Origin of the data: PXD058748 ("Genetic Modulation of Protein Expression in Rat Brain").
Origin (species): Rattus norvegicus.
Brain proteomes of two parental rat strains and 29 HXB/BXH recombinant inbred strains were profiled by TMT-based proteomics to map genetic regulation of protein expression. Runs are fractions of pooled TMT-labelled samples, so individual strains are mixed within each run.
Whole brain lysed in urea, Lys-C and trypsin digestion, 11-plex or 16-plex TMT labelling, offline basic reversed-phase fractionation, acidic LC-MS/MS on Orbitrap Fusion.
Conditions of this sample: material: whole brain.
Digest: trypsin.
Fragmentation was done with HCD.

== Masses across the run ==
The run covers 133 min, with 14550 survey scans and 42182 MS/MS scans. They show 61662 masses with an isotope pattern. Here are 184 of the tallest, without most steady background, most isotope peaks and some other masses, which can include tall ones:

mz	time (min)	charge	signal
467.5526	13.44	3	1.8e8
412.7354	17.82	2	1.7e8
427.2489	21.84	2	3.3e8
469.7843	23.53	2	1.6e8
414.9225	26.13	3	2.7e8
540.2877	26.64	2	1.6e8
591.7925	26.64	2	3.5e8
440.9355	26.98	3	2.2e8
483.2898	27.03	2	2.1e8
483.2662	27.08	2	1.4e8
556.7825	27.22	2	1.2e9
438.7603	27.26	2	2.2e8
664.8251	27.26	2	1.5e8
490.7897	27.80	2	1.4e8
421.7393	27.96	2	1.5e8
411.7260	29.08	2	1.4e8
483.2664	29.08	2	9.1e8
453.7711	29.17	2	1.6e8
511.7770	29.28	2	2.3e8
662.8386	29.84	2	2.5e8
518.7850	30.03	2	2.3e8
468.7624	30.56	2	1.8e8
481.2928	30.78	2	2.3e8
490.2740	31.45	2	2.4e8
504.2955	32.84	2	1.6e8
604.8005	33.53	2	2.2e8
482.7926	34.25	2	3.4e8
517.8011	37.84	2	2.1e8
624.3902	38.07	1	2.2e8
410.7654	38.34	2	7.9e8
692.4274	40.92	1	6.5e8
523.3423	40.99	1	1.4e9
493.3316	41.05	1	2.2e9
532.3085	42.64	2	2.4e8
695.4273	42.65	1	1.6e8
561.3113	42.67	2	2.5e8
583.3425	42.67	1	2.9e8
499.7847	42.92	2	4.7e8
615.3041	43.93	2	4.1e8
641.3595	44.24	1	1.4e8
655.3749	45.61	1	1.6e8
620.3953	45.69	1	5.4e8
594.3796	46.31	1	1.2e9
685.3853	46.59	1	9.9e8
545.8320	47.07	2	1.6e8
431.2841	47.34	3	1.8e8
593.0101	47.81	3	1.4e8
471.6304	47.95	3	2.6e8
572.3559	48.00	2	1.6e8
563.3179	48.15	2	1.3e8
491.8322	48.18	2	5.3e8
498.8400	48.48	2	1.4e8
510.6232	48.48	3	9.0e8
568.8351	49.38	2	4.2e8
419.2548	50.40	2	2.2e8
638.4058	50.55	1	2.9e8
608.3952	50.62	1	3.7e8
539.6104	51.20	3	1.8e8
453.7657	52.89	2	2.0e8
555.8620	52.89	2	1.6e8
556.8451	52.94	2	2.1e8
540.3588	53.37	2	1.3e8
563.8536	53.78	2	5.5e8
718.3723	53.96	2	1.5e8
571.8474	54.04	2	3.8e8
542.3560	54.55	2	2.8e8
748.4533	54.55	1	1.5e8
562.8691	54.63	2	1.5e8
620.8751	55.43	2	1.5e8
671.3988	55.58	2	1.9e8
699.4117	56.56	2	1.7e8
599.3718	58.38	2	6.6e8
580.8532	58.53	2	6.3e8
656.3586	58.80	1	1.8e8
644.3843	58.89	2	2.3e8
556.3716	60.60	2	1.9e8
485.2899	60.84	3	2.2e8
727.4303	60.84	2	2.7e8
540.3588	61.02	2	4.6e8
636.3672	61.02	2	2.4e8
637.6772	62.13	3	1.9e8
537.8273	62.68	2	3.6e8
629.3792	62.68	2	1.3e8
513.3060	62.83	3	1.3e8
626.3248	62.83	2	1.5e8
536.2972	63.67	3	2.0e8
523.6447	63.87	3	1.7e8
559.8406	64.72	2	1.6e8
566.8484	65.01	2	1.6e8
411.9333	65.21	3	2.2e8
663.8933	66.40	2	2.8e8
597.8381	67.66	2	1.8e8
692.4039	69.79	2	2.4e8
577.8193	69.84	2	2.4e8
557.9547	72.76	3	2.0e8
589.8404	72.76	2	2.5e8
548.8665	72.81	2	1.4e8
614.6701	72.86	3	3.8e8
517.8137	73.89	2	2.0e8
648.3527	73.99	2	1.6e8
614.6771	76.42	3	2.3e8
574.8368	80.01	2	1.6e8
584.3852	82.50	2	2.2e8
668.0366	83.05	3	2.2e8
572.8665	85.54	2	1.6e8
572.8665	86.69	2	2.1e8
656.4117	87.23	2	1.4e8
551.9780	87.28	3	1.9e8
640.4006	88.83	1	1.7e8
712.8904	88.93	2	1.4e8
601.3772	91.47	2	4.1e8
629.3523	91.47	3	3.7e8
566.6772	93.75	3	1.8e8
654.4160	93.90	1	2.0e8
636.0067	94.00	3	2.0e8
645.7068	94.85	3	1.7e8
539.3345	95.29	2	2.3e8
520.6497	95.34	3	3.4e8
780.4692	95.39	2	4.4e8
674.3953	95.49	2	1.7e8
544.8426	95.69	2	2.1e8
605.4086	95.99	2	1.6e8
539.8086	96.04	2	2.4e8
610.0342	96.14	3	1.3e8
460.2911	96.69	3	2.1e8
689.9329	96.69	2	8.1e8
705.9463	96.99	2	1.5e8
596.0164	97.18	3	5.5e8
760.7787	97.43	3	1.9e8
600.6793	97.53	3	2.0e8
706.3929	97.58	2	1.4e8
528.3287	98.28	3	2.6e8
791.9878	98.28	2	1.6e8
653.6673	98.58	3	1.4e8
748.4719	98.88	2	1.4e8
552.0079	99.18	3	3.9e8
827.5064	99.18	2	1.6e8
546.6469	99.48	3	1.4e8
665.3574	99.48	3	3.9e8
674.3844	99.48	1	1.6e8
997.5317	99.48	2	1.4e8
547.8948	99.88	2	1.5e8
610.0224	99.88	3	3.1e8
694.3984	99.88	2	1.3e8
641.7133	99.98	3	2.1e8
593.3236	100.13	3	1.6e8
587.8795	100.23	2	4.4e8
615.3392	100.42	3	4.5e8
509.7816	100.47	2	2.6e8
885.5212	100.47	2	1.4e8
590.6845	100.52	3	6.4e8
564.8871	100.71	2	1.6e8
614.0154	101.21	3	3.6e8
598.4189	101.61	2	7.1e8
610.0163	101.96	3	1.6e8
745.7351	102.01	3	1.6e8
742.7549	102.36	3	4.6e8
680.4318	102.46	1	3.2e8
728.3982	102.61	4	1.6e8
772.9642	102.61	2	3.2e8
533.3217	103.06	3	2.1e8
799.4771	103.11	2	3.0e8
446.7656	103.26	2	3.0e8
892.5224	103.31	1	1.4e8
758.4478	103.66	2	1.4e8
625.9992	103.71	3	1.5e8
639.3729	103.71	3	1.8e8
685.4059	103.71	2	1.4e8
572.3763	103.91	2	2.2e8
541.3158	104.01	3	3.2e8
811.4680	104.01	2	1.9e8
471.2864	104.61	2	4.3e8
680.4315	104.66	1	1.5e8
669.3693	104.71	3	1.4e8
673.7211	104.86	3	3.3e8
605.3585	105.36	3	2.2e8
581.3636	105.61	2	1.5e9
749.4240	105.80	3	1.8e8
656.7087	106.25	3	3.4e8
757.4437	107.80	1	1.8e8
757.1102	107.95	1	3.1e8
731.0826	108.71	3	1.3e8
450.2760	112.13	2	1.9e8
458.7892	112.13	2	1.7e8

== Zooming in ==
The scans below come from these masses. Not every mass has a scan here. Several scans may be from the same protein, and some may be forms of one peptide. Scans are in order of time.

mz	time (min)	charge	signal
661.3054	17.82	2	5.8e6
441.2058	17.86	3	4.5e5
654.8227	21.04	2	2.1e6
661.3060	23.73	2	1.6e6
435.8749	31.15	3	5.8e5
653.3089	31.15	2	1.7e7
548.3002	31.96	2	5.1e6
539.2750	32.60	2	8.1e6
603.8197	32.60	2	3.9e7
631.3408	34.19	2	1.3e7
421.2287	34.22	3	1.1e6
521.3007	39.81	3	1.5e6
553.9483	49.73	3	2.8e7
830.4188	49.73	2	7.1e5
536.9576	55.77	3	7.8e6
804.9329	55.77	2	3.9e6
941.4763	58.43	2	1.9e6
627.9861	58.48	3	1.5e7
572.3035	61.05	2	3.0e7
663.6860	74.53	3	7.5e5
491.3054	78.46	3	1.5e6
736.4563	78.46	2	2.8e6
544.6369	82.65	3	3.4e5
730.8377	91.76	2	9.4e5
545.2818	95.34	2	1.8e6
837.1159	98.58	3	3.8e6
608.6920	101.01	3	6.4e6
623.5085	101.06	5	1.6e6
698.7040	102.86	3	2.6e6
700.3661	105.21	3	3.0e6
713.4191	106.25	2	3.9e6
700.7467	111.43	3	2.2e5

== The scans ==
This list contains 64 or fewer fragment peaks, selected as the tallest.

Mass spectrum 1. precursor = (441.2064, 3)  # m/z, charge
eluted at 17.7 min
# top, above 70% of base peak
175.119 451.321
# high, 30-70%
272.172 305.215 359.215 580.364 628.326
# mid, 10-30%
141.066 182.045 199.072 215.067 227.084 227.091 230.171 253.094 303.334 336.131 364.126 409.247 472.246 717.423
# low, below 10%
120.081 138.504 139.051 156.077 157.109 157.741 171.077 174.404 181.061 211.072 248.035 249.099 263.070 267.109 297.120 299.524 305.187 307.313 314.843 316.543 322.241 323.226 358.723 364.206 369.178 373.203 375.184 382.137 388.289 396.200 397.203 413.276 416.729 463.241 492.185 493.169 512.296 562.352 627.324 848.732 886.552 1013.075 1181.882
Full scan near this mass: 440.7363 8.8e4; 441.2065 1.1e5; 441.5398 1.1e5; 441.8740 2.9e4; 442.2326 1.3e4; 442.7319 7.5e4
Ranking: {"[+42.0106]-GDM[+15.9949]QDHEK[+304.2071]": "98%"}
Assignments: 215.067 -> b2, 305.215 -> cleaved tag, 359.215 -> y3++, 364.126 -> internal DHE-H2O, 382.137 -> internal DHE, 416.729 -> y4++, 451.321 -> y1, 472.246 -> y5-NH3++, 562.352 -> y2-H2O, 580.364 -> y2, 717.423 -> y3

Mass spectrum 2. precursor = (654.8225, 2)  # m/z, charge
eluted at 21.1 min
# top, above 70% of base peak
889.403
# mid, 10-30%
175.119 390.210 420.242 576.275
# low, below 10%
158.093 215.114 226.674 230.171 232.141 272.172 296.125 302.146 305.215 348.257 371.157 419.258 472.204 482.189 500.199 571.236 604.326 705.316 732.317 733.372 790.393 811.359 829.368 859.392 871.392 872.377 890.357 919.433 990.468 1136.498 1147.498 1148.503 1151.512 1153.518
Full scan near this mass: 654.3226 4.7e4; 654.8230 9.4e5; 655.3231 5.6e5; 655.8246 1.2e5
Ranking: {"[+304.2071]-DPSEGEASGR": "99%"}
Assignments: 158.093 -> y1-NH3, 175.119 -> y1, 215.114 -> y2-NH3, 232.141 -> y2, 302.146 -> y3-NH3, 305.215 -> cleaved tag, 371.157 -> internal PSEG, 390.210 -> y4, 420.242 -> b1, 500.199 -> internal PSEGE, 571.236 -> internal PSEGEA, 576.275 -> y6, 604.326 -> b3, 705.316 -> y7, 733.372 -> b4, 790.393 -> b5, 871.392 -> y9-H2O, 872.377 -> y9-NH3, 889.403 -> y9, 919.433 -> b6, 990.468 -> b7

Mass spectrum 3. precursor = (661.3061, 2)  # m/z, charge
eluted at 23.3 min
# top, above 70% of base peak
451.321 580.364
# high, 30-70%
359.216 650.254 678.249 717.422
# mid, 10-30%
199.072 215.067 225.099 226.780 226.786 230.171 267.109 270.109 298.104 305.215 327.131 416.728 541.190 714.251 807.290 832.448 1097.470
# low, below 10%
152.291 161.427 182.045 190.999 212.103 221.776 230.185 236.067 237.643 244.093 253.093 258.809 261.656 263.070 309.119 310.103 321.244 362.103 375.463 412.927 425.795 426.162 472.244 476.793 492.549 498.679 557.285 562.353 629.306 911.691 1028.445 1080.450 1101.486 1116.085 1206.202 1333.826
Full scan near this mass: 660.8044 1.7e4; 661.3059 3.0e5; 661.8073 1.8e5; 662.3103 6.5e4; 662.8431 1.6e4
The same neutral mass as scan 1, at another charge, but 6 min later. The peaks in common include that scan's b2, y1, y2, y3 and y4++.
Ranking: {"[+42.0106]-GDM[+15.9949]QDHEK[+304.2071]": "99%"}
Assignments: 215.067 -> b2, 298.104 -> b3-CH4SO, 305.215 -> cleaved tag, 362.103 -> b3, 416.728 -> y4++, 426.162 -> b4-CH4SO, 451.321 -> y1, 472.244 -> y5-NH3++, 541.190 -> b5-CH4SO, 562.353 -> y2-H2O, 580.364 -> y2, 629.306 -> precursor-CH4SO++, 678.249 -> b6-CH4SO, 717.422 -> y3, 807.290 -> b7-CH4SO, 832.448 -> y4

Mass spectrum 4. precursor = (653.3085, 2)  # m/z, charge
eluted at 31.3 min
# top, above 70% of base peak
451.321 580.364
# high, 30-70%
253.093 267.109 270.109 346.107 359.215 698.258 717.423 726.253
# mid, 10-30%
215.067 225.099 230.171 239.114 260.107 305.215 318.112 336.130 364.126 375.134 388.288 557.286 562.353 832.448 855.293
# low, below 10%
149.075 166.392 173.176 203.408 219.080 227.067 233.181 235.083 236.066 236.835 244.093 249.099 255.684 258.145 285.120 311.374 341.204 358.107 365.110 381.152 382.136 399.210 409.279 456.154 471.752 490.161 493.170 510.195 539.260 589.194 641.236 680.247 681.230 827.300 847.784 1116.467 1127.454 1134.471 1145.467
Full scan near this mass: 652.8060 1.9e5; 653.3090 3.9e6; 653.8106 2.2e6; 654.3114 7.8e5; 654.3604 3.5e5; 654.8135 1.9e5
Relative to scan 1, this peptide measures about 15.99 Da lighter. Shared peaks include that scan's b2, y1, y2 and y3.
Ranking: {"[+42.0106]-GDMQDHEK[+304.2071]": "99%"}
Assignments: 215.067 -> b2, 225.099 -> internal DH-CO, 239.114 -> internal HE-CO, 244.093 -> internal QD, 249.099 -> internal HE-H2O, 253.093 -> internal DH, 260.107 -> internal MQ, 267.109 -> internal HE, 305.215 -> cleaved tag, 318.112 -> a3, 346.107 -> b3, 364.126 -> internal DHE-H2O, 375.134 -> internal DMQ, 381.152 -> internal QDH, 382.136 -> internal DHE, 451.321 -> y1, 456.154 -> b4-H2O, 471.752 -> y5-H2O++, 490.161 -> internal DMQD, 510.195 -> internal QDHE, 562.353 -> y2-H2O, 580.364 -> y2, 589.194 -> b5, 698.258 -> a6, 717.423 -> y3, 726.253 -> b6, 827.300 -> a7, 832.448 -> y4, 855.293 -> b7

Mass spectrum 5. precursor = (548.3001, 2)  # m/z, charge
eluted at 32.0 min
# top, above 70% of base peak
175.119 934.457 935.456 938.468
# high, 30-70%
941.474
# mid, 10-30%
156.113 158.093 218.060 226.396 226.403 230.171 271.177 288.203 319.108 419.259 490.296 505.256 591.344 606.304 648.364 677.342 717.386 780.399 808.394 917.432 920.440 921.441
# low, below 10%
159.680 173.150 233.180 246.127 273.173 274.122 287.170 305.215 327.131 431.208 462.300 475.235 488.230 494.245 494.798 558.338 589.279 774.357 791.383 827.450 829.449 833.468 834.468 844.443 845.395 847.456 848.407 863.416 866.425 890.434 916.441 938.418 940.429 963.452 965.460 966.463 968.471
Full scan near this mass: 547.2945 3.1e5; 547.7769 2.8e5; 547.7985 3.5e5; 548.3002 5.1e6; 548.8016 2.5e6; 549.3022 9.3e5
Ranking: {"[+304.2071]-NATGC[+57.0215]LR": "99%"}
Assignments: 158.093 -> y1-NH3, 175.119 -> y1, 271.177 -> y2-NH3, 288.203 -> y2, 305.215 -> cleaved tag, 319.108 -> internal TGC[+57.0215], 419.259 -> b1, 431.208 -> y3-NH3, 462.300 -> a2, 488.230 -> y4-NH3, 490.296 -> b2, 505.256 -> y4, 589.279 -> y5-NH3, 591.344 -> b3, 606.304 -> y5, 648.364 -> b4, 677.342 -> y6, 780.399 -> a5, 808.394 -> b5

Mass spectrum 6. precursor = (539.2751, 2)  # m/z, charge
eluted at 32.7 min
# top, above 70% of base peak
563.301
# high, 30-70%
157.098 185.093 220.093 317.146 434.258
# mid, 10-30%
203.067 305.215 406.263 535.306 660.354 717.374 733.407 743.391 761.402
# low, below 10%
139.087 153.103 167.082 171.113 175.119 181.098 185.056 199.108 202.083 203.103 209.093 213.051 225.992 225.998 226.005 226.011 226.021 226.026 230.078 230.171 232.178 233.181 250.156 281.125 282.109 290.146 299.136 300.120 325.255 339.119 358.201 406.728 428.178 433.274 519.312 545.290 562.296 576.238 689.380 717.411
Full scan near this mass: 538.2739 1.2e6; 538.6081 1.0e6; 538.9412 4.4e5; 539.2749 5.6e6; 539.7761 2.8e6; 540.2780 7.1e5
Ranking: {"[+304.2071]-EEPTPSN": "95%"}
Assignments: 157.098 -> internal PS-CO, 167.082 -> internal PS-H2O, 171.113 -> internal PT-CO, 181.098 -> internal PT-H2O, 185.093 -> internal PS, 199.108 -> internal PT, 202.083 -> y2-H2O, 203.067 -> y2-NH3, 220.093 -> y2, 299.136 -> y3-H2O, 300.120 -> y3-NH3, 305.215 -> cleaved tag, 317.146 -> y3, 406.263 -> a1, 434.258 -> b1, 535.306 -> a2, 545.290 -> b2-H2O, 563.301 -> b2, 660.354 -> b3, 733.407 -> a4, 743.391 -> b4-H2O, 761.402 -> b4

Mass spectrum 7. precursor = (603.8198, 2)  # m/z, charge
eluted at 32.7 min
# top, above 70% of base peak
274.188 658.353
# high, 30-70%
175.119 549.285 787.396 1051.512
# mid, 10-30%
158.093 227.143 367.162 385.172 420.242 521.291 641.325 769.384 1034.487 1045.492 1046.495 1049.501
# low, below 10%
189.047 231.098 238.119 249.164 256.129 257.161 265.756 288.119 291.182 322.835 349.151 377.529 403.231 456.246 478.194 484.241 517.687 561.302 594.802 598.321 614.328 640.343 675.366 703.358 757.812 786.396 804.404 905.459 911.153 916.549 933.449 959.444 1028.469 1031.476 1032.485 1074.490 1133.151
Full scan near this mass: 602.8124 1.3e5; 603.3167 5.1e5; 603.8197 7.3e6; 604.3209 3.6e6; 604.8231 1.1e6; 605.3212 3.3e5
Ranking: {"[+304.2071]-DEPGTEVR": "99%"}
Assignments: 158.093 -> y1-NH3, 175.119 -> y1, 231.098 -> internal TE, 238.119 -> internal PGT-H2O, 256.129 -> internal PGT, 257.161 -> y2-NH3, 274.188 -> y2, 288.119 -> internal GTE, 385.172 -> internal EPGT, 403.231 -> y3, 420.242 -> b1, 484.241 -> internal PGTEV, 521.291 -> a2, 549.285 -> b2, 561.302 -> y5, 640.343 -> y6-H2O, 641.325 -> y6-NH3, 658.353 -> y6, 675.366 -> a4, 703.358 -> b4, 769.384 -> y7-H2O, 786.396 -> b5-H2O, 787.396 -> y7, 804.404 -> b5, 905.459 -> a6, 933.449 -> b6

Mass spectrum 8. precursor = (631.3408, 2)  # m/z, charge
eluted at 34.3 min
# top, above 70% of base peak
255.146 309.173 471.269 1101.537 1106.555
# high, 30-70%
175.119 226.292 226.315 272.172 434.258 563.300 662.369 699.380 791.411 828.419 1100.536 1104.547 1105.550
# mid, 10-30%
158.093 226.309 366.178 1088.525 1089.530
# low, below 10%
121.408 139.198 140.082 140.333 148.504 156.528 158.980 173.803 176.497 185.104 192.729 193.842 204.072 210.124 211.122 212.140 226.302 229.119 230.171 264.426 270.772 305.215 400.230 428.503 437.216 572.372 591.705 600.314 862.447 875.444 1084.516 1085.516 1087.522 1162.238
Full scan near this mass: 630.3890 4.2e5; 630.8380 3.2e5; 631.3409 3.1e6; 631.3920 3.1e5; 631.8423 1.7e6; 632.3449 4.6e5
Ranking: {"[+304.2071]-EEVEAQPR": "99%"}
Assignments: 158.093 -> y1-NH3, 175.119 -> y1, 229.119 -> internal EV, 255.146 -> y2-NH3, 272.172 -> y2, 305.215 -> cleaved tag, 400.230 -> y3, 434.258 -> b1, 471.269 -> y4, 563.300 -> b2, 600.314 -> y5, 662.369 -> b3, 699.380 -> y6, 791.411 -> b4, 828.419 -> y7, 862.447 -> b5

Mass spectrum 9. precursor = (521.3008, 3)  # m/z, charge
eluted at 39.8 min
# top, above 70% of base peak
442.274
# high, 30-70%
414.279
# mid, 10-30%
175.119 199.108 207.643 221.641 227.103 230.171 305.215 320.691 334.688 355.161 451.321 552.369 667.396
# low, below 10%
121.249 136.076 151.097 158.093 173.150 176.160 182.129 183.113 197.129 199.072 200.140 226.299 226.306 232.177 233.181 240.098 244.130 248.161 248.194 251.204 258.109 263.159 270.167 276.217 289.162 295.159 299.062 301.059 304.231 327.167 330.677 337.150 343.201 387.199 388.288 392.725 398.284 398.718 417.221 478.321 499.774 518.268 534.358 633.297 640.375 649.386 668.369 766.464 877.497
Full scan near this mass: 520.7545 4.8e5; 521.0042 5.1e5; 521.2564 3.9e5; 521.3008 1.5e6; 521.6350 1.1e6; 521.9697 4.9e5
Ranking: {"[+304.2071]-HPEQVDTK[+304.2071]": "99%"}
Assignments: 199.108 -> internal PE-CO, 221.641 -> b1++, 227.103 -> internal PE, 240.098 -> internal EQ-H2O, 258.109 -> internal EQ, 270.167 -> b2++, 305.215 -> cleaved tag, 334.688 -> b3++, 337.150 -> internal PEQ-H2O, 355.161 -> internal PEQ, 398.718 -> b4++, 414.279 -> a1, 442.274 -> b1, 451.321 -> y1, 534.358 -> y2-H2O, 552.369 -> y2, 640.375 -> a3, 649.386 -> y3-H2O, 667.396 -> y3, 668.369 -> b3, 766.464 -> y4

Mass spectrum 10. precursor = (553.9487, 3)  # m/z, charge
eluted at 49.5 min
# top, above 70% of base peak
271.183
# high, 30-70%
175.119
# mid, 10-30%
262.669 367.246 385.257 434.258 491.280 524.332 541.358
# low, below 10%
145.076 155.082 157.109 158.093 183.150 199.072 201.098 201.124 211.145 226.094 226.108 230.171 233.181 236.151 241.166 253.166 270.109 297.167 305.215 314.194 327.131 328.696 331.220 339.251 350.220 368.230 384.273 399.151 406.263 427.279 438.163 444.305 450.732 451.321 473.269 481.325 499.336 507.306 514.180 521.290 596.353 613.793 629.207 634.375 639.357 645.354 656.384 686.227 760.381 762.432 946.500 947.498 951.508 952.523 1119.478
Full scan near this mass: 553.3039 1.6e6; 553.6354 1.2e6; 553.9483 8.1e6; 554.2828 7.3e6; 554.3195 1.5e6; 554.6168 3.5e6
Ranking: {"[+304.2071]-EGPGDEDDPLRR": "99%"}
Assignments: 155.082 -> internal GP, 157.109 -> y1-H2O, 158.093 -> y1-NH3, 175.119 -> y1, 183.150 -> internal PL-CO, 211.145 -> internal PL, 262.669 -> y4-NH3++, 270.109 -> internal PGD, 271.183 -> y4++, 305.215 -> cleaved tag, 314.194 -> y2-NH3, 327.131 -> internal GPGD, 328.696 -> y5++, 331.220 -> y2, 367.246 -> internal PLR, 399.151 -> internal PGDE, 406.263 -> a1, 427.279 -> y3-NH3, 434.258 -> b1, 444.305 -> y3, 450.732 -> y7++, 473.269 -> b2-H2O, 491.280 -> b2, 514.180 -> internal PGDED, 524.332 -> y4-NH3, 541.358 -> y4, 613.793 -> y11++, 629.207 -> internal PGDEDD, 639.357 -> y5-NH3, 645.354 -> b4, 656.384 -> y5, 760.381 -> b5, 1119.478 -> b8

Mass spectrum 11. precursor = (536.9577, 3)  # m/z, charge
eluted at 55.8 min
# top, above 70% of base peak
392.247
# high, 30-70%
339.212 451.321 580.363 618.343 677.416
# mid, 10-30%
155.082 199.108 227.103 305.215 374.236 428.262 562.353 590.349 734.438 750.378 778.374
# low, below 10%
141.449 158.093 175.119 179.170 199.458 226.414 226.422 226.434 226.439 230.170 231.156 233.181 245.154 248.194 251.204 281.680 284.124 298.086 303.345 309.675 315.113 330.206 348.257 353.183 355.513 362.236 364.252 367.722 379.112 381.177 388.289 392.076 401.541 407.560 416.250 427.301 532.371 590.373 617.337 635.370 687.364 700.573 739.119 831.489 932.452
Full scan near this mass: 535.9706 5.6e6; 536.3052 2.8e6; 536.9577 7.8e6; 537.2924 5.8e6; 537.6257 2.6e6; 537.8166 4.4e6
Ranking: {"[+304.2071]-SPEC[+57.0215]PGPEK[+304.2071]": "99%"}
Assignments: 155.082 -> internal PG, 199.108 -> internal PE-CO, 227.103 -> internal PE, 281.680 -> y2-H2O++, 284.124 -> internal GPE, 305.215 -> cleaved tag, 315.113 -> internal C[+57.0215]PG, 330.206 -> y3-H2O++, 339.212 -> y3++, 364.252 -> a1, 367.722 -> y4++, 381.177 -> internal PGPE, 392.247 -> b1, 416.250 -> y5++, 451.321 -> y1, 562.353 -> y2-H2O, 580.363 -> y2, 590.349 -> a3, 618.343 -> b3, 677.416 -> y3, 734.438 -> y4, 750.378 -> a4, 778.374 -> b4, 831.489 -> y5, 932.452 -> b6

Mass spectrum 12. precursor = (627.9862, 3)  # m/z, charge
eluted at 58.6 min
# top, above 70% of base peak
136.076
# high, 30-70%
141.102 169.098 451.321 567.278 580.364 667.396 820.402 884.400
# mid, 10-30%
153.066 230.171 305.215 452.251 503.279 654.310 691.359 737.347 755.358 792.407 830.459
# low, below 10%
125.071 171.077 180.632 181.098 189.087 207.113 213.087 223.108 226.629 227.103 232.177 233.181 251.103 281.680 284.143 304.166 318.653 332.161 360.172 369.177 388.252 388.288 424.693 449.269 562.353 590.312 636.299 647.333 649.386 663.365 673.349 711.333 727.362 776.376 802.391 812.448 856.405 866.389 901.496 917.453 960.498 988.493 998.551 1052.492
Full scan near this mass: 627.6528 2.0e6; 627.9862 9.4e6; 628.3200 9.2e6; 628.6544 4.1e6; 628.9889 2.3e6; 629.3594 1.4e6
Ranking: {"[+304.2071]-M[+15.9949]DSTEPAYSEK[+304.2071]": "99%"}
Assignments: 136.076 -> imm. Y, 141.102 -> internal PA-CO, 169.098 -> internal PA, 171.077 -> internal ST-H2O, 189.087 -> internal ST, 223.108 -> internal YS-CO, 227.103 -> internal EP, 251.103 -> internal YS, 281.680 -> y2-H2O++, 305.215 -> cleaved tag, 332.161 -> internal PAY, 451.321 -> y1, 452.251 -> b1, 503.279 -> b2-CH4SO, 562.353 -> y2-H2O, 567.278 -> b2, 580.364 -> y2, 590.312 -> b3-CH4SO, 636.299 -> b3-H2O, 649.386 -> y3-H2O, 654.310 -> b3, 667.396 -> y3, 691.359 -> b4-CH4SO, 727.362 -> a4, 737.347 -> b4-H2O, 755.358 -> b4, 812.448 -> y4-H2O, 820.402 -> b5-CH4SO, 830.459 -> y4, 856.405 -> a5, 866.389 -> b5-H2O, 884.400 -> b5, 901.496 -> y5, 917.453 -> b6-CH4SO, 988.493 -> b7-CH4SO, 998.551 -> y6, 1052.492 -> b7

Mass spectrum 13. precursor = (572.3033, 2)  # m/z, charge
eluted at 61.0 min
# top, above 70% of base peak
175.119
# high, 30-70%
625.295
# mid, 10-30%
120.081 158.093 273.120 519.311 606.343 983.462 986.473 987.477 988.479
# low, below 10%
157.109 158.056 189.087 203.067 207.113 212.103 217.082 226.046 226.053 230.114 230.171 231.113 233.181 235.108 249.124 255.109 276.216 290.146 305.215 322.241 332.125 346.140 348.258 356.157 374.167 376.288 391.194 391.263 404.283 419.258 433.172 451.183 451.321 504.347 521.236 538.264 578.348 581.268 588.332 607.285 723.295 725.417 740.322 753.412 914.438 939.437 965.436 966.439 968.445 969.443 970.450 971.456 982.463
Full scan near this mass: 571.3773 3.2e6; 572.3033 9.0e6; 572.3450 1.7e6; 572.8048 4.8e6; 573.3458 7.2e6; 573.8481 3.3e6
Ranking: {"[+304.2071]-VDSFTDR": "99%"}
Assignments: 120.081 -> imm. F, 157.109 -> y1-H2O, 158.093 -> y1-NH3, 175.119 -> y1, 189.087 -> internal TD-CO, 203.067 -> internal DS, 207.113 -> internal SF-CO, 217.082 -> internal TD, 231.113 -> internal FT-H2O, 235.108 -> internal SF, 249.124 -> internal FT, 273.120 -> y2-NH3, 290.146 -> y2, 305.215 -> cleaved tag, 374.167 -> y3-NH3, 376.288 -> a1, 391.194 -> y3, 404.283 -> b1, 451.183 -> internal DSFT, 519.311 -> b2, 521.236 -> y4-NH3, 538.264 -> y4, 578.348 -> a3, 588.332 -> b3-H2O, 606.343 -> b3, 607.285 -> y5-H2O, 625.295 -> y5, 723.295 -> y6-NH3, 725.417 -> a4, 740.322 -> y6, 753.412 -> b4

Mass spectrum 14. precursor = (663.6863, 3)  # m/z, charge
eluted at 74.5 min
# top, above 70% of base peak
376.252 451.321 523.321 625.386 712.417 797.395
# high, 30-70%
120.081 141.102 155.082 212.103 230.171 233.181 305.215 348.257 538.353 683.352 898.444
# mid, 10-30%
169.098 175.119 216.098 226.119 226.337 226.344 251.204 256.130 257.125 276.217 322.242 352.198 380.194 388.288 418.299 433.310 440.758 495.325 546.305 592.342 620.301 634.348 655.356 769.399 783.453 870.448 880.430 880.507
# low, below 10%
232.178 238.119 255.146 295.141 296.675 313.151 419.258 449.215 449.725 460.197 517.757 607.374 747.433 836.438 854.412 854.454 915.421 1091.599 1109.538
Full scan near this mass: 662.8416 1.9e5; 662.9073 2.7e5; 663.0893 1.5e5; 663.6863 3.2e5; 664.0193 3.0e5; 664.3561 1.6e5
Ranking: {"[+304.2071]-AFC[+57.0215]NTPGGPASSSK[+304.2071]": "99%"}
Assignments: 120.081 -> imm. F, 141.102 -> internal PA-CO, 155.082 -> internal PG, 169.098 -> internal PA, 212.103 -> internal PGG, 216.098 -> internal NT, 226.119 -> internal GPA, 238.119 -> internal TPG-H2O, 256.130 -> internal TPG, 295.141 -> internal NTP-H2O, 305.215 -> cleaved tag, 313.151 -> internal NTP, 348.257 -> a1, 376.252 -> b1, 380.194 -> internal PGGPA, 433.310 -> y1-H2O, 440.758 -> y6++, 451.321 -> y1, 495.325 -> a2, 523.321 -> b2, 538.353 -> y2, 546.305 -> y9++, 607.374 -> y3-H2O, 625.386 -> y3, 655.356 -> a3, 683.352 -> b3, 712.417 -> y4, 769.399 -> a4, 783.453 -> y5, 797.395 -> b4, 870.448 -> a5, 880.430 -> b5-H2O, 880.507 -> y6, 898.444 -> b5, 1091.599 -> y9, 1109.538 -> b8

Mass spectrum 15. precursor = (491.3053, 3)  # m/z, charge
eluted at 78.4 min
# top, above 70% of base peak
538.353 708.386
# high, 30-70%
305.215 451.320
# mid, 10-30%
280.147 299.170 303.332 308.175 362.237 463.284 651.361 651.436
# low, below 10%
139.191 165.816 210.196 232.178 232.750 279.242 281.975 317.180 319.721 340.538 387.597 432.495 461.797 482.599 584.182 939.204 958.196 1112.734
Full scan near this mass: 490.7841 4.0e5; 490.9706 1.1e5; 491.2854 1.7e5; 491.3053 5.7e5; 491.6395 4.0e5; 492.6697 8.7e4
Ranking: {"[+304.2071]-GTSTGIISK[+304.2071]": "99%"}
Assignments: 305.215 -> cleaved tag, 362.237 -> b1, 451.320 -> y1, 461.797 -> y6++, 463.284 -> b2, 538.353 -> y2, 651.361 -> b4, 651.436 -> y3, 708.386 -> b5

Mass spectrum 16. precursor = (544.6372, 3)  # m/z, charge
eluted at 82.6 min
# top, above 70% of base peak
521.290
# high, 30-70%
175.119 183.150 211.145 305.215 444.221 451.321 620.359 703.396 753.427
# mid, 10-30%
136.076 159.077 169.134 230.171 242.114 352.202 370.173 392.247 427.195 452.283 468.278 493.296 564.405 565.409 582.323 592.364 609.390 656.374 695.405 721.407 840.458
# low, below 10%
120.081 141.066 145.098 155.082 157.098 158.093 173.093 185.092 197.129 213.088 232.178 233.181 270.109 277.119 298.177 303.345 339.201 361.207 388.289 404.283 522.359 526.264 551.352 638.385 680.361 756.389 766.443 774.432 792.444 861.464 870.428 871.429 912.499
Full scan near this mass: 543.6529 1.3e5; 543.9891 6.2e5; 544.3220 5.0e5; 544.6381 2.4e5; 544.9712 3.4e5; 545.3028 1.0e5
Ranking: {"[+304.2071]-SEVTASPLVGPDR": "99%"}
Assignments: 141.066 -> internal AS-H2O, 145.098 -> internal TA-CO, 155.082 -> internal GP, 157.098 -> internal VG, 158.093 -> y1-NH3, 159.077 -> internal AS, 173.093 -> internal TA, 175.119 -> y1, 183.150 -> internal PL-CO, 185.092 -> internal SP, 211.145 -> internal PL, 213.088 -> internal PD, 270.109 -> internal GPD, 298.177 -> internal SPL, 305.215 -> cleaved tag, 370.173 -> y3-NH3, 392.247 -> b1, 427.195 -> y4-NH3, 444.221 -> y4, 493.296 -> a2, 521.290 -> b2, 526.264 -> y5-NH3, 592.364 -> a3, 620.359 -> b3, 656.374 -> y6, 703.396 -> b4-H2O, 721.407 -> b4, 753.427 -> y7, 774.432 -> b5-H2O, 792.444 -> b5, 840.458 -> y8, 861.464 -> b6-H2O

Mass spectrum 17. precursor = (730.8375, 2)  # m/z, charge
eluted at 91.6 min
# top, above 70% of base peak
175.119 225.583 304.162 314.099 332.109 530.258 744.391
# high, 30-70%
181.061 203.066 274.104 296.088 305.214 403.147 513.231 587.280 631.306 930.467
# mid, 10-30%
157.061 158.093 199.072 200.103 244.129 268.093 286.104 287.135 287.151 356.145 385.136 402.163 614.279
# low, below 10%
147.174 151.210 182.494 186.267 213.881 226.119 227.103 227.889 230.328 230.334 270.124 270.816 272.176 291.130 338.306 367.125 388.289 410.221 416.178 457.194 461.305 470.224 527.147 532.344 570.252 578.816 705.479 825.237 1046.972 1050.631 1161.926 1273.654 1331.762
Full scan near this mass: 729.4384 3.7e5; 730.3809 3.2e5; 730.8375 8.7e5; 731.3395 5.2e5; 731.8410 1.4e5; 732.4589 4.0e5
Ranking: {"[+42.0106]-SSDAQWLTPEER": "99%"}
Assignments: 158.093 -> y1-NH3, 175.119 -> y1, 199.072 -> b2-H2O, 200.103 -> internal AQ, 203.066 -> internal SD, 227.103 -> internal PE, 274.104 -> internal SDA, 287.135 -> y2-NH3, 304.162 -> y2, 314.099 -> b3-H2O, 332.109 -> b3, 356.145 -> internal PEE, 385.136 -> b4-H2O, 402.163 -> internal SDAQ, 403.147 -> b4, 416.178 -> y3-NH3, 457.194 -> internal TPEE, 513.231 -> y4-NH3, 530.258 -> y4, 614.279 -> y5-NH3, 631.306 -> y5, 744.391 -> y6, 930.467 -> y7

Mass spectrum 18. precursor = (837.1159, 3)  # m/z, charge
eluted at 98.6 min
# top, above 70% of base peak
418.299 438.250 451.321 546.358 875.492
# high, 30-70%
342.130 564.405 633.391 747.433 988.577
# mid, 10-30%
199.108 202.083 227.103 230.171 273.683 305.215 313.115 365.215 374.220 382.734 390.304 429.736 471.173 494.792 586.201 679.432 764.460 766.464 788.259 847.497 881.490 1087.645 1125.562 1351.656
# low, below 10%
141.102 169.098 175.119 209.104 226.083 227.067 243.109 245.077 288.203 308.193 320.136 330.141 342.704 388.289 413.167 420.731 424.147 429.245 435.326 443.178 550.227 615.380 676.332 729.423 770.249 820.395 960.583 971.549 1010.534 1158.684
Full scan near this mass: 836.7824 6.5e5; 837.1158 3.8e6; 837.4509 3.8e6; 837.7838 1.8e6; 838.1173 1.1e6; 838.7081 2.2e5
Ranking: {"[+304.2071]-IQSNQLVAPEDEDSDIK[+304.2071]": "99%"}
Assignments: 141.102 -> internal AP-CO, 169.098 -> internal AP, 199.108 -> internal PE-CO, 202.083 -> internal SN, 227.067 -> internal ED-H2O, 227.103 -> internal PE, 243.109 -> internal NQ, 245.077 -> internal ED, 305.215 -> cleaved tag, 330.141 -> internal QSN, 342.130 -> internal PED, 390.304 -> a1, 413.167 -> internal APED, 418.299 -> b1, 451.321 -> y1, 471.173 -> internal PEDE, 546.358 -> b2, 564.405 -> y2, 586.201 -> internal PEDED, 615.380 -> b3-H2O, 633.391 -> b3, 676.332 -> y9++, 679.432 -> y3, 729.423 -> b4-H2O, 747.433 -> b4, 766.464 -> y4, 847.497 -> a5, 875.492 -> b5, 881.490 -> y5, 960.583 -> a6, 971.549 -> b6-NH3, 988.577 -> b6, 1010.534 -> y6, 1087.645 -> b7, 1125.562 -> y7, 1158.684 -> b8, 1351.656 -> y9

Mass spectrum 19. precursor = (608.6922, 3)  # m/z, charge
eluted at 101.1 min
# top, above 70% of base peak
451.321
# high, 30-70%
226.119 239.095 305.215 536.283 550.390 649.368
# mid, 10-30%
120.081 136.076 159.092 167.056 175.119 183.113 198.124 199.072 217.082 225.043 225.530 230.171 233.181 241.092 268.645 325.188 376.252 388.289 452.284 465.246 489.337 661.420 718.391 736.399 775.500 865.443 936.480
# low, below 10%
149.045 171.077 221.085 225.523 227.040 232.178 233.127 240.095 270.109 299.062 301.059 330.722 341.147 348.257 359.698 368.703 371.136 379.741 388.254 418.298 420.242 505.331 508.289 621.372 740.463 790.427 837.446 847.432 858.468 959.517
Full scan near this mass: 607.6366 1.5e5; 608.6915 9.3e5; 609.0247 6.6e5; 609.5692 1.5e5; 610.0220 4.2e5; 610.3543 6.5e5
Ranking: {"[+304.2071]-C[+57.0215]ALSEALPQVK[+304.2071]": "99%"}
Assignments: 198.124 -> internal PQ-CO, 199.072 -> internal SE-H2O, 217.082 -> internal SE, 226.119 -> internal PQ, 305.215 -> cleaved tag, 325.188 -> internal PQV, 379.741 -> y4-NH3++, 388.254 -> y4++, 451.321 -> y1, 465.246 -> b1, 508.289 -> a2, 536.283 -> b2, 550.390 -> y2, 621.372 -> a3, 649.368 -> b3, 661.420 -> y3-NH3, 718.391 -> b4-H2O, 736.399 -> b4, 775.500 -> y4, 837.446 -> a5, 847.432 -> b5-H2O, 865.443 -> b5, 936.480 -> b6

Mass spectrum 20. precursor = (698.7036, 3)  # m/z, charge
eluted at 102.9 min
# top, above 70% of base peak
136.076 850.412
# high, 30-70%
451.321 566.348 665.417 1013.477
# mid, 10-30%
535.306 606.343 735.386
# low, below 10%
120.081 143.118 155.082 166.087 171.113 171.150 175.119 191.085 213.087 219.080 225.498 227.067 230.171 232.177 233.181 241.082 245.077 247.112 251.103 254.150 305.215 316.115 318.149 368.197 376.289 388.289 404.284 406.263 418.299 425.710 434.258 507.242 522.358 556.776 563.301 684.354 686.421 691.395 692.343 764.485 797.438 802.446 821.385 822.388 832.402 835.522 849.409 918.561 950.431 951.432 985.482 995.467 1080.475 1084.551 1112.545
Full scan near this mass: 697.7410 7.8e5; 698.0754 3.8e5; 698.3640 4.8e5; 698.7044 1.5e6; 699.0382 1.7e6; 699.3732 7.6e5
Ranking: {"[+304.2071]-TEAEDYVM[+15.9949]AVVDK[+304.2071]": "99%"}
Assignments: 136.076 -> imm. Y, 143.118 -> internal AV-CO, 171.113 -> internal AV, 191.085 -> internal M[+15.9949]A-CO, 219.080 -> internal M[+15.9949]A, 227.067 -> internal ED-H2O, 245.077 -> internal ED, 247.112 -> internal VM[+15.9949], 305.215 -> cleaved tag, 316.115 -> internal AED, 318.149 -> internal VM[+15.9949]A, 406.263 -> b1, 451.321 -> y1, 535.306 -> b2, 566.348 -> y2, 606.343 -> b3, 665.417 -> y3, 735.386 -> b4, 764.485 -> y4, 832.402 -> b5-H2O, 835.522 -> y5, 850.412 -> b5, 918.561 -> y6-CH4SO, 985.482 -> a6, 995.467 -> b6-H2O, 1013.477 -> b6, 1084.551 -> a7, 1112.545 -> b7
Probable co-eluting peptide: [+304.2071]-EEEEEELVDPLTTVR (3+, m/z 698.03): 175.119 -> y1, 563.301 -> b2, 686.421 -> y6, 692.343 -> b3, 821.385 -> b4, 950.431 -> b5

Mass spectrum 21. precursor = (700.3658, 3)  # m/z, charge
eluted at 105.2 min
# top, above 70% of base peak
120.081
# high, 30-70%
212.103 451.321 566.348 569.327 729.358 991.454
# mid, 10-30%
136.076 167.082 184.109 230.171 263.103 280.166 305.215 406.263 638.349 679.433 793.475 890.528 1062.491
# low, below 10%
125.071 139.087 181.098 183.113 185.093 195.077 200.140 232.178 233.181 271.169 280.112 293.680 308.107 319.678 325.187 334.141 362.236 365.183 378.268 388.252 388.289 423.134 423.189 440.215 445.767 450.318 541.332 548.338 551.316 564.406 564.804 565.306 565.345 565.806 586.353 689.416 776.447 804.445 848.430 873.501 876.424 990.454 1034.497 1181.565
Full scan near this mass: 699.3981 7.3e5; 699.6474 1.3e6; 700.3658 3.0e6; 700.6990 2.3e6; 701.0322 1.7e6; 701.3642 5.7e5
Ranking: {"[+304.2071]-TYC[+57.0215]FDAFPNIDK[+304.2071]": "99%"}
Assignments: 120.081 -> imm. F, 136.076 -> imm. Y, 184.109 -> internal PN-CO, 212.103 -> internal PN, 263.103 -> internal FD, 280.112 -> internal C[+57.0215]F-CO, 305.215 -> cleaved tag, 308.107 -> internal C[+57.0215]F, 325.187 -> internal PNI, 334.141 -> internal FDA, 378.268 -> a1, 406.263 -> b1, 423.134 -> internal C[+57.0215]FD, 440.215 -> internal PNID, 445.767 -> y5++, 451.321 -> y1, 541.332 -> a2, 548.338 -> y2-H2O, 551.316 -> b2-H2O, 566.348 -> y2, 569.327 -> b2, 679.433 -> y3, 729.358 -> b3, 776.447 -> y4-NH3, 793.475 -> y4, 848.430 -> a4, 873.501 -> y5-NH3, 876.424 -> b4, 890.528 -> y5, 991.454 -> b5, 1034.497 -> a6, 1062.491 -> b6

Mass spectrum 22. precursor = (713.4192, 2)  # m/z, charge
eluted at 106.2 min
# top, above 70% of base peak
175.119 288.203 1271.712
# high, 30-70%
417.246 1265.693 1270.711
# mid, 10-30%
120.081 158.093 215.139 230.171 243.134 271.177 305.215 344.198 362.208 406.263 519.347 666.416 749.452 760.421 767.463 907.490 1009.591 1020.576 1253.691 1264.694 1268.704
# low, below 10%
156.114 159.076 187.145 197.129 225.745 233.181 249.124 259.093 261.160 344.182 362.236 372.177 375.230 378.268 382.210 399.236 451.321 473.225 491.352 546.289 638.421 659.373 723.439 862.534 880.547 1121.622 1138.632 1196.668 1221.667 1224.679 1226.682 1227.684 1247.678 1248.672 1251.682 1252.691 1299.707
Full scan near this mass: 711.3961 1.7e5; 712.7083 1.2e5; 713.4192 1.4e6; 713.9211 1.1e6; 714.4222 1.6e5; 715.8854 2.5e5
Ranking: {"[+304.2071]-TLFTLEELR": "99%"}
Assignments: 120.081 -> imm. F, 158.093 -> y1-NH3, 175.119 -> y1, 187.145 -> internal TL-CO, 197.129 -> internal TL-H2O, 215.139 -> internal TL, 243.134 -> internal LE, 249.124 -> internal FT, 259.093 -> internal EE, 261.160 -> internal LF, 271.177 -> y2-NH3, 288.203 -> y2, 305.215 -> cleaved tag, 344.182 -> internal TLE, 344.198 -> internal LFT-H2O, 362.208 -> internal LFT, 372.177 -> internal LEE, 378.268 -> a1, 399.236 -> y3-H2O, 406.263 -> b1, 417.246 -> y3, 473.225 -> internal TLEE, 491.352 -> a2, 519.347 -> b2, 546.289 -> y4, 638.421 -> a3, 659.373 -> y5, 666.416 -> b3, 749.452 -> b4-H2O, 760.421 -> y6, 767.463 -> b4, 862.534 -> b5-H2O, 880.547 -> b5, 907.490 -> y7, 1009.591 -> b6, 1020.576 -> y8, 1138.632 -> b7

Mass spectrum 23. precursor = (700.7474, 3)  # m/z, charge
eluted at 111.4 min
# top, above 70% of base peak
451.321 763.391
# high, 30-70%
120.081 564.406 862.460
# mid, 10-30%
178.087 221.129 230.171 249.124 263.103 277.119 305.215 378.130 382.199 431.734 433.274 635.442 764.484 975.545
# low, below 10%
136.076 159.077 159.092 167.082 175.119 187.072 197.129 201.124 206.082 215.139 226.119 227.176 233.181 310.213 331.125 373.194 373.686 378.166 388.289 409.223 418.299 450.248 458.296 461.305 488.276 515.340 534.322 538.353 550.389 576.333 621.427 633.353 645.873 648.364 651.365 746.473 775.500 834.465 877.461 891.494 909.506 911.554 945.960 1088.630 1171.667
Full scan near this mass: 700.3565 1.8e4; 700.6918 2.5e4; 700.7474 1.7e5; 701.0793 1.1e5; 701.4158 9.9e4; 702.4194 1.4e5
Ranking: {"[+304.2071]-QTNDVLLTFEALK[+304.2071]": "99%"}
Assignments: 120.081 -> imm. F, 197.129 -> internal LT-H2O, 215.139 -> internal LT, 221.129 -> internal TF-CO, 227.176 -> internal LL, 249.124 -> internal TF, 277.119 -> internal FE, 305.215 -> cleaved tag, 331.125 -> internal TND, 378.166 -> internal TFE, 433.274 -> b1, 451.321 -> y1, 534.322 -> b2, 564.406 -> y2, 635.442 -> y3, 648.364 -> b3, 746.473 -> y4-H2O, 763.391 -> b4, 764.484 -> y4, 834.465 -> a5, 862.460 -> b5, 911.554 -> y5, 975.545 -> b6, 1088.630 -> b7, 1171.667 -> b8-H2O

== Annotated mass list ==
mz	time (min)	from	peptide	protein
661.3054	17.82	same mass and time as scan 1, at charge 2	[+42.0106]-GDM[+15.9949]QDHEK[+304.2071]	Slc4a1
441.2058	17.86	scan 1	[+42.0106]-GDM[+15.9949]QDHEK[+304.2071]	Slc4a1
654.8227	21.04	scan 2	[+304.2071]-DPSEGEASGR	Mark1
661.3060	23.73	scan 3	[+42.0106]-GDM[+15.9949]QDHEK[+304.2071]	Slc4a1
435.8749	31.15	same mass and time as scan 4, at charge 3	[+42.0106]-GDMQDHEK[+304.2071]	Slc4a1
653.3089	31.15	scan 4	[+42.0106]-GDMQDHEK[+304.2071]	Slc4a1
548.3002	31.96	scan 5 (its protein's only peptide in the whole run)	[+304.2071]-NATGC[+57.0215]LR	Ctnnd2 (rests on one peptide)
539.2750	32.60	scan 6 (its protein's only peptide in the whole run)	[+304.2071]-EEPTPSN	Ccar2 (rests on one peptide)
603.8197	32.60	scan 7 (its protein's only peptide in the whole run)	[+304.2071]-DEPGTEVR	Acss1 (rests on one peptide)
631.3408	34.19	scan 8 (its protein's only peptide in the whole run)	[+304.2071]-EEVEAQPR	Cacna1b (rests on one peptide)
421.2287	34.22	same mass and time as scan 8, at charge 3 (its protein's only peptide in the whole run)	[+304.2071]-EEVEAQPR	Cacna1b (rests on one peptide)
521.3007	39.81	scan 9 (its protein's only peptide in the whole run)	[+304.2071]-HPEQVDTK[+304.2071]	Mib2 (rests on one peptide)
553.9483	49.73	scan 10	[+304.2071]-EGPGDEDDPLRR	Slc4a1
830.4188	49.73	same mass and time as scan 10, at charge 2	[+304.2071]-EGPGDEDDPLRR	Slc4a1
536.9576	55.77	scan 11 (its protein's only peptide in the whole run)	[+304.2071]-SPEC[+57.0215]PGPEK[+304.2071]	Fetub (rests on one peptide)
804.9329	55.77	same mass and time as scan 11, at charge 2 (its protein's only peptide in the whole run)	[+304.2071]-SPEC[+57.0215]PGPEK[+304.2071]	Fetub (rests on one peptide)
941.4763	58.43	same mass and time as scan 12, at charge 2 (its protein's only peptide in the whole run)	[+304.2071]-M[+15.9949]DSTEPAYSEK[+304.2071]	Eef1a2 (rests on one peptide)
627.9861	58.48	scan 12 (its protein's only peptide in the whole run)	[+304.2071]-M[+15.9949]DSTEPAYSEK[+304.2071]	Eef1a2 (rests on one peptide)
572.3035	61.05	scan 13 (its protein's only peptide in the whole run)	[+304.2071]-VDSFTDR	Ppm1e (rests on one peptide)
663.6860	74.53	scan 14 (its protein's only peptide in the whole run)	[+304.2071]-AFC[+57.0215]NTPGGPASSSK[+304.2071]	Osbp2 (rests on one peptide)
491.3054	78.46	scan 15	[+304.2071]-GTSTGIISK[+304.2071]	Mark1
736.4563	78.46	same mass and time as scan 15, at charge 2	[+304.2071]-GTSTGIISK[+304.2071]	Mark1
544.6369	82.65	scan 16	[+304.2071]-SEVTASPLVGPDR	Mark1
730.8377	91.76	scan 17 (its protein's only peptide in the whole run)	[+42.0106]-SSDAQWLTPEER	4a-hydroxytetrahydrobiopterin dehydratase (A6KAP8) (rests on one peptide)
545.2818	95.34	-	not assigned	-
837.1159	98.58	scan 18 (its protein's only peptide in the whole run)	[+304.2071]-IQSNQLVAPEDEDSDIK[+304.2071]	Rasgrf1 (rests on one peptide)
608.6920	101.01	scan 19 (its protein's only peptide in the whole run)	[+304.2071]-C[+57.0215]ALSEALPQVK[+304.2071]	Zwint (rests on one peptide)
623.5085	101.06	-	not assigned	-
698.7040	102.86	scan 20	[+304.2071]-TEAEDYVM[+15.9949]AVVDK[+304.2071]	Map1b
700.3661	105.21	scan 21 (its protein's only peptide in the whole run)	[+304.2071]-TYC[+57.0215]FDAFPNIDK[+304.2071]	Abhd17b (rests on one peptide)
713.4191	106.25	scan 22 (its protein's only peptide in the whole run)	[+304.2071]-TLFTLEELR	Myo1d (rests on one peptide)
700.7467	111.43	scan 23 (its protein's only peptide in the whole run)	[+304.2071]-QTNDVLLTFEALK[+304.2071]	Dcaf1 (rests on one peptide)

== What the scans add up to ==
- Scans 1, 3, 4 and 10: 2 peptides of Band 3 anion transport protein (Slc4a1, P23562). These scans cover residues 2-9 and 380-391 of its 927 residues.
- Scans 2, 15 and 16: 3 peptides of Serine/threonine-protein kinase MARK1 (Mark1, O08678). These scans cover residues 470-482, 647-655 and 664-673 of its 793 residues.